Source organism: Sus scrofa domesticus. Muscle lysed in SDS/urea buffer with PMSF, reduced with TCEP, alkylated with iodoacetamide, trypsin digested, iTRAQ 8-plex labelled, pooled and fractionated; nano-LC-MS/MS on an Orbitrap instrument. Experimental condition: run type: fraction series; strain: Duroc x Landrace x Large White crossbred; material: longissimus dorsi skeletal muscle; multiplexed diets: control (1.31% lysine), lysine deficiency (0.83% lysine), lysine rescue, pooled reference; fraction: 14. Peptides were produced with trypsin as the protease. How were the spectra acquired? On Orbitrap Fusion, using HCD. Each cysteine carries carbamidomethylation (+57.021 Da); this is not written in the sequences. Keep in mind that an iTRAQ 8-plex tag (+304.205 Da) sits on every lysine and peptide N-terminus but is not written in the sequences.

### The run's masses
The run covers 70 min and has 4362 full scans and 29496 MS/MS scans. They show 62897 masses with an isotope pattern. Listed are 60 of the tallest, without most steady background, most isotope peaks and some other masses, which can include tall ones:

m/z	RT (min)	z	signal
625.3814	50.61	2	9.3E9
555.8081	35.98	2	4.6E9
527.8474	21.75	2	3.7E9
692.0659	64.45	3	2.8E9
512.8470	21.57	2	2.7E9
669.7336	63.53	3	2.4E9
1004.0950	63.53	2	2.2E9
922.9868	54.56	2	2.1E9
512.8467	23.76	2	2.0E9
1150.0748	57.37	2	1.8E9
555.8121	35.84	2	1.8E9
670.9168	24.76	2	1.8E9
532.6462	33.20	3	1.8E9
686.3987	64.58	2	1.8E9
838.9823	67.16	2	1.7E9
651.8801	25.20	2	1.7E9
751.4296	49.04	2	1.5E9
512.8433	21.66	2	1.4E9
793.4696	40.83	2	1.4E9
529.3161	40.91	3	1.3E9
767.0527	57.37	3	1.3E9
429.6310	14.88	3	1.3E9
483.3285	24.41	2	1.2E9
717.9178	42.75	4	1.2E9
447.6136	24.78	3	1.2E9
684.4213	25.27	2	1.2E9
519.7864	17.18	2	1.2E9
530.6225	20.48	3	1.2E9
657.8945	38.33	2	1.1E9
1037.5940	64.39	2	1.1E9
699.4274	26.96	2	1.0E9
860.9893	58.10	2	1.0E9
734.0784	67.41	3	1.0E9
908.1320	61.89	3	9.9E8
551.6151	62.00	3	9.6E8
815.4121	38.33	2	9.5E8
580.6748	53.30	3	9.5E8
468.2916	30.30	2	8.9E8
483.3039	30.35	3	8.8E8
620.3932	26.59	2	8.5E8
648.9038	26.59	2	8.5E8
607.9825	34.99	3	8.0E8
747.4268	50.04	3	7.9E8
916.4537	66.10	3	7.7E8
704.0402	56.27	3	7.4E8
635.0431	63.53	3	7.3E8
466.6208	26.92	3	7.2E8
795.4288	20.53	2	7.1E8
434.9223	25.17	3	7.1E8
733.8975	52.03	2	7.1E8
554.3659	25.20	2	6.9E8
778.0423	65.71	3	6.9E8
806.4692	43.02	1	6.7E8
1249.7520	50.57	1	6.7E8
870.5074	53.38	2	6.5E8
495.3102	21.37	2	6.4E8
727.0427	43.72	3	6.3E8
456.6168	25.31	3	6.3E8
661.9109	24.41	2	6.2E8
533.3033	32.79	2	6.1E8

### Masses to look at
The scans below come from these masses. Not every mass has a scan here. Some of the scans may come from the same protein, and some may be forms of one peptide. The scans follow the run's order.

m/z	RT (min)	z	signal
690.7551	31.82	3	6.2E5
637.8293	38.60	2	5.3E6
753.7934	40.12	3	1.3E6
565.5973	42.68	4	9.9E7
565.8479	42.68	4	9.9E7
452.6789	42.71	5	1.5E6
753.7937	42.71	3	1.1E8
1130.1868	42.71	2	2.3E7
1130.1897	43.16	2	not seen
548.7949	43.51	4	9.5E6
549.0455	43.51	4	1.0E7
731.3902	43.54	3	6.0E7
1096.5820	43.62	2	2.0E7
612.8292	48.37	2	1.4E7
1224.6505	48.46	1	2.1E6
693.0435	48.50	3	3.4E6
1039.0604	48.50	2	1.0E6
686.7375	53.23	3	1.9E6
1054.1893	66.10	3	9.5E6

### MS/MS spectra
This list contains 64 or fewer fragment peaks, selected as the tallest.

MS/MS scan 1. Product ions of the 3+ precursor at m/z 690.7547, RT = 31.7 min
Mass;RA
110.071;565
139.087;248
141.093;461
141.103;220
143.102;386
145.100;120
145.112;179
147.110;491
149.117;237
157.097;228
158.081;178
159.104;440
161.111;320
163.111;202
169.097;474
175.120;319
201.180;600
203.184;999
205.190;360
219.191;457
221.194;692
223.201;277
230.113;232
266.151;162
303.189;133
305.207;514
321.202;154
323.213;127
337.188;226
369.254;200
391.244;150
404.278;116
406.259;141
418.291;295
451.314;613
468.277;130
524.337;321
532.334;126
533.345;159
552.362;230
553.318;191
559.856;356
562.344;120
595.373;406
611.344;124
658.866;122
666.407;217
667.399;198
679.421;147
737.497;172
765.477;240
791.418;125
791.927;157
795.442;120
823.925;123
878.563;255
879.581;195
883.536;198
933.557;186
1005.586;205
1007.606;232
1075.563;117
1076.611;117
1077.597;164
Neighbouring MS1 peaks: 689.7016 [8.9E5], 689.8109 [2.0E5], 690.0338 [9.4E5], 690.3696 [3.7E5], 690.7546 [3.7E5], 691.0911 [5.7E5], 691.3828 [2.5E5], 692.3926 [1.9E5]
Peaks accounted for: 451.314 -> y1+ +K | 552.362 -> y2+ +T | 667.399 -> y3+ +D | 795.442 -> y4+ +Q | 1005.586 -> y6+ +PI | 418.291 -> b1+ +L | 532.334 -> b2+ +N | 533.345 -> b4++ +KT | 524.337 -> b4-H2O++
What it could be:
#1 LNKTPIQDTK: 90%
Protein: Titin (A0A480SN35)

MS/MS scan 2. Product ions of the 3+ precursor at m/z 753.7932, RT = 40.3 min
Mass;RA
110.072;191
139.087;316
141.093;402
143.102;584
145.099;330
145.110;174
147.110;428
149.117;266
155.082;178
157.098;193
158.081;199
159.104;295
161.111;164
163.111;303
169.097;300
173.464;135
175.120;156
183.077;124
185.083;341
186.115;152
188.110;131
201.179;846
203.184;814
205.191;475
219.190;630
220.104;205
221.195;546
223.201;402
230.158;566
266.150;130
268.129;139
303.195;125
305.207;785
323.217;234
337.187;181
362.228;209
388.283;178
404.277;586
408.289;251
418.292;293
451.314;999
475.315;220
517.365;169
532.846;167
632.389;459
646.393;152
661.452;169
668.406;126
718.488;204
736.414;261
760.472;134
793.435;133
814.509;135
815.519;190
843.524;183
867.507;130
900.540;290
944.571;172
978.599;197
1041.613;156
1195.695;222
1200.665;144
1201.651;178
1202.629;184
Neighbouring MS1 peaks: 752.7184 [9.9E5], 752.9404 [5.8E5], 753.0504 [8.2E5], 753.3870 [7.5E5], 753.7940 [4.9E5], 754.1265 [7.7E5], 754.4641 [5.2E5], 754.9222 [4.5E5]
Peaks accounted for: 451.314 -> y1+ +K | 661.452 -> y3+ +PL | 718.488 -> y4+ +G | 944.571 -> y6+ +PE | 1041.613 -> y7+ +P | 1195.695 -> y9+ +PG | 814.509 -> y10++ +K | 404.277 -> b1+ +V | 517.365 -> b2+ +L | 632.389 -> b3+ +D | 532.846 -> b4++ +K
What it could be:
#1 VLDKPGPPEGPLK: 99%
Protein: Titin (A0A480SN35)

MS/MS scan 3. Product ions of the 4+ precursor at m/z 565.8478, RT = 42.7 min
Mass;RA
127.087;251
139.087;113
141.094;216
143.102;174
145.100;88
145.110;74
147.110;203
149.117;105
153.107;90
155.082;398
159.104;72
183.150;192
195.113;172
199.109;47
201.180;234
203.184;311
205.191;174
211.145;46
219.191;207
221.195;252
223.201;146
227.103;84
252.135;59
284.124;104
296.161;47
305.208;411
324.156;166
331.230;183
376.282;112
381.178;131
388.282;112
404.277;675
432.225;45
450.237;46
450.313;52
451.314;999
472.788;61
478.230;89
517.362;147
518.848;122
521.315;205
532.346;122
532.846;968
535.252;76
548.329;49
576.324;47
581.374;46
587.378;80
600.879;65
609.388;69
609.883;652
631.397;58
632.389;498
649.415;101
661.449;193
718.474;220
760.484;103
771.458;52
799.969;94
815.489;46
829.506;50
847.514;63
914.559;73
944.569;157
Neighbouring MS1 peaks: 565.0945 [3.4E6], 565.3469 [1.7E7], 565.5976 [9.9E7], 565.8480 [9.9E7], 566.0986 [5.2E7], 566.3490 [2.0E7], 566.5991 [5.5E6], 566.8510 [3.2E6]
Peaks accounted for: 451.314 -> y1+ +K | 661.449 -> y3+ +PL | 331.230 -> y3++ | 718.474 -> y4+ +G | 847.514 -> y5+ +E | 944.569 -> y6+ +P | 472.788 -> y6++ | 521.315 -> y7++ +P | 404.277 -> b1+ +V | 517.362 -> b2+ +L | 632.389 -> b3+ +D | 532.846 -> b4++ +K | 581.374 -> b5++ +P | 609.883 -> b6++ +G | 771.458 -> b9++ +PPE | 799.969 -> b10++ +G | 829.506 -> y5-H2O+ | 600.879 -> b6-H2O++ | 376.282 -> a1+ | 127.087 -> int(PG-CO) | 155.082 -> int(PG) | 183.150 -> int(PL-CO) | 195.113 -> int(PP) | 199.109 -> int(PE-CO) | 211.145 -> int(PL) | 227.103 -> int(PE) | 252.135 -> int(PGP) | 284.124 -> int(PEG) | 324.156 -> int(PPE) | 381.178 -> int(GPPE) | 478.230 -> int(PGPPE) | 535.252 -> int(PGPPEG) | 548.329 -> int(DK) | 587.378 -> int(KPG)
What it could be:
#1 VLDKPGPPEGPLK with an M+1 precursor: 99%
Protein: Titin (A0A480SN35)

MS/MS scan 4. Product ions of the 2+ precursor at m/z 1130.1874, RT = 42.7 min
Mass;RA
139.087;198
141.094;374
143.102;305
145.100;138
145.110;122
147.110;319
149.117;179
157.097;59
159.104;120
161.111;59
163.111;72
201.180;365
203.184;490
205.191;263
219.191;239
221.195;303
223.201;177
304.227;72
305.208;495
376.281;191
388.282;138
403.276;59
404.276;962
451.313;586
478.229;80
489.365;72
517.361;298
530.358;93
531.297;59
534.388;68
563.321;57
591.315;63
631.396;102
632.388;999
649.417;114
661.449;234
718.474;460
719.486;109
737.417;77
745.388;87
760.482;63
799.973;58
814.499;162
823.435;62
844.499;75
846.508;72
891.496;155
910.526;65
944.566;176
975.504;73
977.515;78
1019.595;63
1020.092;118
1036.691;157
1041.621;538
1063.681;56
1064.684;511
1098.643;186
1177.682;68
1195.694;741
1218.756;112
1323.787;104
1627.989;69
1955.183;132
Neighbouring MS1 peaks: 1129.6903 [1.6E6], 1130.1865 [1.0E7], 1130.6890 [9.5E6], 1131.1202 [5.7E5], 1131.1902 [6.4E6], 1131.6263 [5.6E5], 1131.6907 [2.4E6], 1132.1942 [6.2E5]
The same neutral mass as scan 2, at another charge, but 2 min later. Recurring here: that scan's b3+, y1+, y3+, y4+, y6+, y7+, y9+ and y10++.
Peaks accounted for: 451.313 -> y1+ +K | 661.449 -> y3+ +PL | 718.474 -> y4+ +G | 944.566 -> y6+ +PE | 1041.621 -> y7+ +P | 1098.643 -> y8+ +G | 1195.694 -> y9+ +P | 1627.989 -> y10+ +K | 814.499 -> y10++ | 404.276 -> b1+ +V | 517.361 -> b2+ +L | 632.388 -> b3+ +D | 1064.684 -> b4+ +K | 1218.756 -> b6+ +PG | 799.973 -> b10++ | 1177.682 -> y9-H2O+ | 376.281 -> a1+ | 489.365 -> a2+ | 1036.691 -> a4+ | 478.229 -> int(PGPPE) | 530.358 -> int(KP) | 591.315 -> int(PPEGPL)
What it could be:
#1 VLDKPGPPEGPLK: 99%
Protein: Titin (A0A480SN35)

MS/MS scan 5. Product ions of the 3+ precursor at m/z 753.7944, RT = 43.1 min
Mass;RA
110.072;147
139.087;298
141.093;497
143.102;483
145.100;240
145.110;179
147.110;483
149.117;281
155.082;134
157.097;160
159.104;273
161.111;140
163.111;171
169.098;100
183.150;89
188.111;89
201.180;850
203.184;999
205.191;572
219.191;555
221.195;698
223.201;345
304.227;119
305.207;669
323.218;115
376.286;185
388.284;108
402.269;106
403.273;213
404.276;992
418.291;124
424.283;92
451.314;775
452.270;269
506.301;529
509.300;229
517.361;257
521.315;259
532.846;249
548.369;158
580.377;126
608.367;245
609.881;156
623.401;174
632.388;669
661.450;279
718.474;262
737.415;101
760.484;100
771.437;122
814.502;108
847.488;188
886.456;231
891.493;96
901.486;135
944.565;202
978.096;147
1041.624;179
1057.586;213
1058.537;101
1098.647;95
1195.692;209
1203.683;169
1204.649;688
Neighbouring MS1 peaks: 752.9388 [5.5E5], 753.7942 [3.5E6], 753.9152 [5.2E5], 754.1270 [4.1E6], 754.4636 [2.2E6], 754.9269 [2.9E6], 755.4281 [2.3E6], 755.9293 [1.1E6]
The same neutral mass as scan 4, in a different charge state and at about the same time. The peaks in common include that scan's y1+, y3+, y4+, y6+, y7+, y8+, y9+ and y10++.
Peaks accounted for: 451.314 -> y1+ +K | 661.450 -> y3+ +PL | 718.474 -> y4+ +G | 944.565 -> y6+ +PE | 1041.624 -> y7+ +P | 521.315 -> y7++ | 1098.647 -> y8+ +G | 1195.692 -> y9+ +P | 814.502 -> y10++ +K | 404.276 -> b1+ +V | 517.361 -> b2+ +L | 632.388 -> b3+ +D | 532.846 -> b4++ +K | 609.881 -> b6++ +PG | 376.286 -> a1+
What it could be:
#1 VLDKPGPPEGPLK: 99%
Protein: Titin (A0A480SN35)

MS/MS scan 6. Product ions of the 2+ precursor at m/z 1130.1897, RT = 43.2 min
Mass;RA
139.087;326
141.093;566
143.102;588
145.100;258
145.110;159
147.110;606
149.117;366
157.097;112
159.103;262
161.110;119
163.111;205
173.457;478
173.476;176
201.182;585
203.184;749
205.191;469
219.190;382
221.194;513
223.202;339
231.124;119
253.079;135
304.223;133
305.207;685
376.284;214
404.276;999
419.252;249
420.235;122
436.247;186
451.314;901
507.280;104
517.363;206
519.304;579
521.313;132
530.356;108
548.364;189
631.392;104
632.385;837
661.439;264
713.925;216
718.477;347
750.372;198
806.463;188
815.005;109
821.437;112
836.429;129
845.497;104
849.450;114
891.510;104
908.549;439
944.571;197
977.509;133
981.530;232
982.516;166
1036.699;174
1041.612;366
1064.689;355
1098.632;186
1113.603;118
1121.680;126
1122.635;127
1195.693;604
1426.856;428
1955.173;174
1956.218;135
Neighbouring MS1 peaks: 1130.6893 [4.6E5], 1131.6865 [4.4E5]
Same neutral mass as scan 5, in a different charge state and at about the same time. The peaks in common include that scan's y1+, y3+, y4+, y6+, y7+, y7++, y8+ and y9+.
Peaks accounted for: 451.314 -> y1+ +K | 661.439 -> y3+ +PL | 718.477 -> y4+ +G | 944.571 -> y6+ +PE | 1041.612 -> y7+ +P | 521.313 -> y7++ | 1098.632 -> y8+ +G | 1195.693 -> y9+ +P | 404.276 -> b1+ +V | 517.363 -> b2+ +L | 632.385 -> b3+ +D | 1064.689 -> b4+ +K | 376.284 -> a1+ | 1121.680 -> prec-NH3++
What it could be:
#1 VLDKPGPPEGPLK: 98%
Protein: Titin (A0A480SN35)

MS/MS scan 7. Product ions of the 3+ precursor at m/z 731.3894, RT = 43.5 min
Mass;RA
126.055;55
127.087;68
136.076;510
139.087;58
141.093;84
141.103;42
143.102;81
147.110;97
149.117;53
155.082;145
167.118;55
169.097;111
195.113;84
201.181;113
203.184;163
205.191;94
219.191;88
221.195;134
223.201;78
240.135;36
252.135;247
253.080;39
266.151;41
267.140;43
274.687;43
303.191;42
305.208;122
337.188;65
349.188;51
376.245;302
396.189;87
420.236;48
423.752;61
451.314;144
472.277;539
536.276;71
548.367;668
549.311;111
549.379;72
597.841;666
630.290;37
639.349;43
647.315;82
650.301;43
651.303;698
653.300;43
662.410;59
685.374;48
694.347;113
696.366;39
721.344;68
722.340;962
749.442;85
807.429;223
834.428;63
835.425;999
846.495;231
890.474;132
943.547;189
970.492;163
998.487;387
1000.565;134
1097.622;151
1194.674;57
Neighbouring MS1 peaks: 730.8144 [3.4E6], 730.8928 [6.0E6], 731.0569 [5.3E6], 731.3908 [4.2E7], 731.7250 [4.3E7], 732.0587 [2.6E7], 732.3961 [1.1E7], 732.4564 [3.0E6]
Peaks accounted for: 451.314 -> y1+ +K | 548.367 -> y2+ +P | 274.687 -> y2++ | 662.410 -> y3+ +N | 749.442 -> y4+ +S | 846.495 -> y5+ +P | 423.752 -> y5++ | 943.547 -> y6+ +P | 472.277 -> y6++ | 1000.565 -> y7+ +G | 1097.622 -> y8+ +P | 549.311 -> y8++ | 1194.674 -> y9+ +P | 597.841 -> y9++ | 376.245 -> b1+ +A | 536.276 -> b2+ +C | 651.303 -> b3+ +D | 722.340 -> b4+ +A | 835.425 -> b5+ +L | 998.487 -> b6+ +Y | 694.347 -> a4+ | 807.429 -> a5+ | 970.492 -> a6+ | 127.087 -> int(PG-CO) | 155.082 -> int(PG) | 167.118 -> int(PP-CO) | 195.113 -> int(PP) | 252.135 -> int(PPG) | 349.188 -> int(PPGP) | 396.189 -> int(PPSN) | 136.076 -> immonium Y
What it could be:
#1 ACDALYPPGPPSNPK: 99%
Protein: Titin (A0A480SN35)

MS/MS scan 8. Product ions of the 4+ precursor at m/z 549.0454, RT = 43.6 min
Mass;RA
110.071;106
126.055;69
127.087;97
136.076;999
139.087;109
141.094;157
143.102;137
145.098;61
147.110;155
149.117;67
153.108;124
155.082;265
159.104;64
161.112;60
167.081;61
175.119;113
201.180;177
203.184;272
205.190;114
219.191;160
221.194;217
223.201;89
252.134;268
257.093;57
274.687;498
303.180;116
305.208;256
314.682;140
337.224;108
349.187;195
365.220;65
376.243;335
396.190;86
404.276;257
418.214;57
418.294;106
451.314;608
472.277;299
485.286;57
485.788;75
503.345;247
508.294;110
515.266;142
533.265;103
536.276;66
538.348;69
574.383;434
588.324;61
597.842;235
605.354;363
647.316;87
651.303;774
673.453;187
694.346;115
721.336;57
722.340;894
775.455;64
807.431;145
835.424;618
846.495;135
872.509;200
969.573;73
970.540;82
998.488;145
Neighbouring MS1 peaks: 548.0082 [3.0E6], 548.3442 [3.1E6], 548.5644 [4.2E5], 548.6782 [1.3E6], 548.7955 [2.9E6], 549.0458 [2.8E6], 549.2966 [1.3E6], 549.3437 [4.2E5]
Peaks accounted for: 451.314 -> y1+ +K | 274.687 -> y2++ +P | 846.495 -> y5+ +PSN | 472.277 -> y6++ +P | 597.842 -> y9++ +PPG | 376.243 -> b1+ +A | 536.276 -> b2+ +C | 651.303 -> b3+ +D | 722.340 -> b4+ +A | 835.424 -> b5+ +L | 998.488 -> b6+ +Y | 694.346 -> a4+ | 807.431 -> a5+ | 127.087 -> int(PG-CO) | 155.082 -> int(PG) | 252.134 -> int(PPG) | 349.187 -> int(PPGP) | 533.265 -> int(PPGPPS) | 136.076 -> immonium Y
What it could be:
#1 ACDALYPPGPPSNPK with an M+1 precursor: 99%
Protein: Titin (A0A480SN35)

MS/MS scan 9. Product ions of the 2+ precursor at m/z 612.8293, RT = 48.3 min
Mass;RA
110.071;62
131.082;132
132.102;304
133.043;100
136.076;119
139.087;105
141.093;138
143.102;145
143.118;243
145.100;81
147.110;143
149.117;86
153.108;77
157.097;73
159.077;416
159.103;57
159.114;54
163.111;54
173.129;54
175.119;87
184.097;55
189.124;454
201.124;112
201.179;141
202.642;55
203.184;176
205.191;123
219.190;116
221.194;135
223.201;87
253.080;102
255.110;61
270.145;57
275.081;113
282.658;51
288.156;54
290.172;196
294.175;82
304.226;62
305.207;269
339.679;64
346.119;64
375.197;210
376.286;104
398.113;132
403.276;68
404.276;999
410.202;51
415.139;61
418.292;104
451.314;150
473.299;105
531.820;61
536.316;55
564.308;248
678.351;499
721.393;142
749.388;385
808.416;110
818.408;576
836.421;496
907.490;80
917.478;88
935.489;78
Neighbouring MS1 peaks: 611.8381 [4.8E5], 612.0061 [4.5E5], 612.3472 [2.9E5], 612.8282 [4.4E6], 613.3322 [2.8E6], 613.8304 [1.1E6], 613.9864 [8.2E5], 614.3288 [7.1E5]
Peaks accounted for: 132.102 -> y1+ +L | 189.124 -> y2+ +G | 290.172 -> y3+ +T | 404.276 -> b1+ +V | 564.308 -> b2+ +C | 678.351 -> b3+ +N | 749.388 -> b4+ +A | 836.421 -> b5+ +S | 935.489 -> b6+ +V | 818.408 -> b5-H2O+ | 917.478 -> b6-H2O+ | 376.286 -> a1+ | 536.316 -> a2+ | 721.393 -> a4+ | 907.490 -> a6+ | 131.082 -> int(AS-CO) | 159.077 -> int(AS) | 173.129 -> int(VT-CO) | 201.124 -> int(VT) | 270.145 -> int(SVT-H2O) | 275.081 -> int(CN) | 288.156 -> int(SVT) | 346.119 -> int(CNA) | 133.043 -> immonium C(cam)
What it could be:
#1 VCNASVTGL: 99%
Protein: Titin (A0A480SN35)

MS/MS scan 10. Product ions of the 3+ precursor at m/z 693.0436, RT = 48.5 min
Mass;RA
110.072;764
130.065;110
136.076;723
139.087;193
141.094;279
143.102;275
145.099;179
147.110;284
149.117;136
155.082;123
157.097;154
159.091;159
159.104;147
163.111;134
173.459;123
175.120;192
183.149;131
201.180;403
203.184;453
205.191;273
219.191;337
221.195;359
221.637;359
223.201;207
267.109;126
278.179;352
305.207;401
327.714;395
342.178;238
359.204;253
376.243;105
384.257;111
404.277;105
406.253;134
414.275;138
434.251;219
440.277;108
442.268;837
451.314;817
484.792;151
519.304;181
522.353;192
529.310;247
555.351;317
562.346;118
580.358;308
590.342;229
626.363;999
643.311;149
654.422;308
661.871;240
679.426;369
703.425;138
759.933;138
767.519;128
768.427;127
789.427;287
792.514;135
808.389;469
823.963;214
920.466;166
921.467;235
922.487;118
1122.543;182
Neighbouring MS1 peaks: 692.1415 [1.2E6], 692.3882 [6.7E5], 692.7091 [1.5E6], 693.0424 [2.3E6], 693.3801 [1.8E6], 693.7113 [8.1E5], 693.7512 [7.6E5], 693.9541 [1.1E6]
Peaks accounted for: 451.314 -> y1+ +K | 580.358 -> y2+ +E | 679.426 -> y3+ +V | 792.514 -> y4+ +I | 406.253 -> b1+ +T | 808.389 -> b5+ | 921.467 -> b6+ +I | 1122.543 -> b8+ +SN | 562.346 -> y2-H2O+ | 626.363 -> y8-H2O++ | 136.076 -> immonium Y
What it could be:
#1 TGGCQISNYIVEK: 99%
Protein: Titin (A0A480SN35)

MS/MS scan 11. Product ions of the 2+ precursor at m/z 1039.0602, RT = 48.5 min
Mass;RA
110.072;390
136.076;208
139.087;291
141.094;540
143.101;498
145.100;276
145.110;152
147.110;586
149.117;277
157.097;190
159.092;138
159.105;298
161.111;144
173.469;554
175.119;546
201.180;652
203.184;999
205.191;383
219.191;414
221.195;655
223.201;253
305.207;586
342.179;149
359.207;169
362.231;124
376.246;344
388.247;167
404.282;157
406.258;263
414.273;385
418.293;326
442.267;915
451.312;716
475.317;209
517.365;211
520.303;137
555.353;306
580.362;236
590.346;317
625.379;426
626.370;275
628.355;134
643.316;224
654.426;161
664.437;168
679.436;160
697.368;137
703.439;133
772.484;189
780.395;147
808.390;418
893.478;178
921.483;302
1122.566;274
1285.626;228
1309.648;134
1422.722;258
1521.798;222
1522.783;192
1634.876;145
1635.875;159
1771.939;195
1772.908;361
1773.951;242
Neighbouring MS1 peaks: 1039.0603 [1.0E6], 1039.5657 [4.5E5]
Same neutral mass as scan 10, at another charge and at about the same time. The peaks in common include scan 10's b1+, b5+, b6+, b8+, y1+, y2+ and y3+.
Peaks accounted for: 451.312 -> y1+ +K | 580.362 -> y2+ +E | 679.436 -> y3+ +V | 406.258 -> b1+ +T | 520.303 -> b3+ +GG | 808.390 -> b5+ +CQ | 921.483 -> b6+ +I | 1122.566 -> b8+ +SN | 1285.626 -> b9+ +Y | 626.370 -> y8-H2O++ | 780.395 -> a5+ | 893.478 -> a6+ | 136.076 -> immonium Y
What it could be:
#1 TGGCQISNYIVEK: 99%
Protein: Titin (A0A480SN35)

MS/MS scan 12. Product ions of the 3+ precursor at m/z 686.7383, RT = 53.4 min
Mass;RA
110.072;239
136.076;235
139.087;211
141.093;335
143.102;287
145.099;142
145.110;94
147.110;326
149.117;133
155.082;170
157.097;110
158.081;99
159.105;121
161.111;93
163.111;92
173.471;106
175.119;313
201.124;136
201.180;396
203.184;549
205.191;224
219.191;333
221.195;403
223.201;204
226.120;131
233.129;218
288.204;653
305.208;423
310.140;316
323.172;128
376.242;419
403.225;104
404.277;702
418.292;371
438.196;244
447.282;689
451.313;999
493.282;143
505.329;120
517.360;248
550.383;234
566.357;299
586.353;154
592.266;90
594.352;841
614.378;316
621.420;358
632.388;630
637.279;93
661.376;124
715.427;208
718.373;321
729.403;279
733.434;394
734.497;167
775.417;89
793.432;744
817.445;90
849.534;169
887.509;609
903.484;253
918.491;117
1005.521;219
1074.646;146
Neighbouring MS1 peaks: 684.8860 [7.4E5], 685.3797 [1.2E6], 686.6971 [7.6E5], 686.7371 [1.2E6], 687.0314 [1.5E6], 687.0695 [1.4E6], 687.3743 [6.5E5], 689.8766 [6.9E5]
Peaks accounted for: 451.313 -> y1+ +K | 550.383 -> y2+ +V | 621.420 -> y3+ +A | 734.497 -> y4+ +L | 849.534 -> y5+ +N[Deamidated] | 1074.646 -> y7+ +PQ | 586.353 -> y8++ +P | 404.277 -> b1+ +V | 517.360 -> b2+ +L | 632.388 -> b3+ +D | 733.434 -> b4+ +T | 887.509 -> b6+ +PG | 614.378 -> b3-H2O+ | 715.427 -> b4-H2O+ | 323.172 -> int(PPQ) | 438.196 -> int(PPQN[Deamidated]) | 592.266 -> int(PGPPQN[Deamidated])
What it could be:
#1 VLDTPGPPQN[Deamidated]LAVK: 98%
Protein: Titin (A0A480SN35)

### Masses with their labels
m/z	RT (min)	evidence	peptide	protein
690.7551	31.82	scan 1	LNKTPIQDTK	Titin (A0A480SN35)
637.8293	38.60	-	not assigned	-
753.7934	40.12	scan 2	VLDKPGPPEGPLK	Titin (A0A480SN35)
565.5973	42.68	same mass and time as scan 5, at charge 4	VLDKPGPPEGPLK	Titin (A0A480SN35)
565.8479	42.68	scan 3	VLDKPGPPEGPLK with an M+1 precursor	Titin (A0A480SN35)
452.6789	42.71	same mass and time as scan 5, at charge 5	VLDKPGPPEGPLK	Titin (A0A480SN35)
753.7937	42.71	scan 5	VLDKPGPPEGPLK	Titin (A0A480SN35)
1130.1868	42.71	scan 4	VLDKPGPPEGPLK	Titin (A0A480SN35)
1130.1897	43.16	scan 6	VLDKPGPPEGPLK	Titin (A0A480SN35)
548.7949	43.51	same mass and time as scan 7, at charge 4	ACDALYPPGPPSNPK	Titin (A0A480SN35)
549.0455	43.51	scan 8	ACDALYPPGPPSNPK with an M+1 precursor	Titin (A0A480SN35)
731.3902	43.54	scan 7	ACDALYPPGPPSNPK	Titin (A0A480SN35)
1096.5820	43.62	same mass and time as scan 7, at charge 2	ACDALYPPGPPSNPK	Titin (A0A480SN35)
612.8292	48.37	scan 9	VCNASVTGL	Titin (A0A480SN35)
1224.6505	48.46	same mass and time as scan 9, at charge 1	VCNASVTGL	Titin (A0A480SN35)
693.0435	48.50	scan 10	TGGCQISNYIVEK	Titin (A0A480SN35)
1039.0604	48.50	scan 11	TGGCQISNYIVEK	Titin (A0A480SN35)
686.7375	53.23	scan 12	VLDTPGPPQN[Deamidated]LAVK	Titin (A0A480SN35)
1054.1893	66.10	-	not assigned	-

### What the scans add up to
- Scans 1, 2, 3, 4, 5, 6, 7, 8, 9, 10, 11 and 12: 6 peptides of Titin (A0A480SN35). These scans cover residues 18887-18900, 19042-19050, 19207-19219, 19329-19338, 19573-19585 and 19771-19785 of its 28113 residues.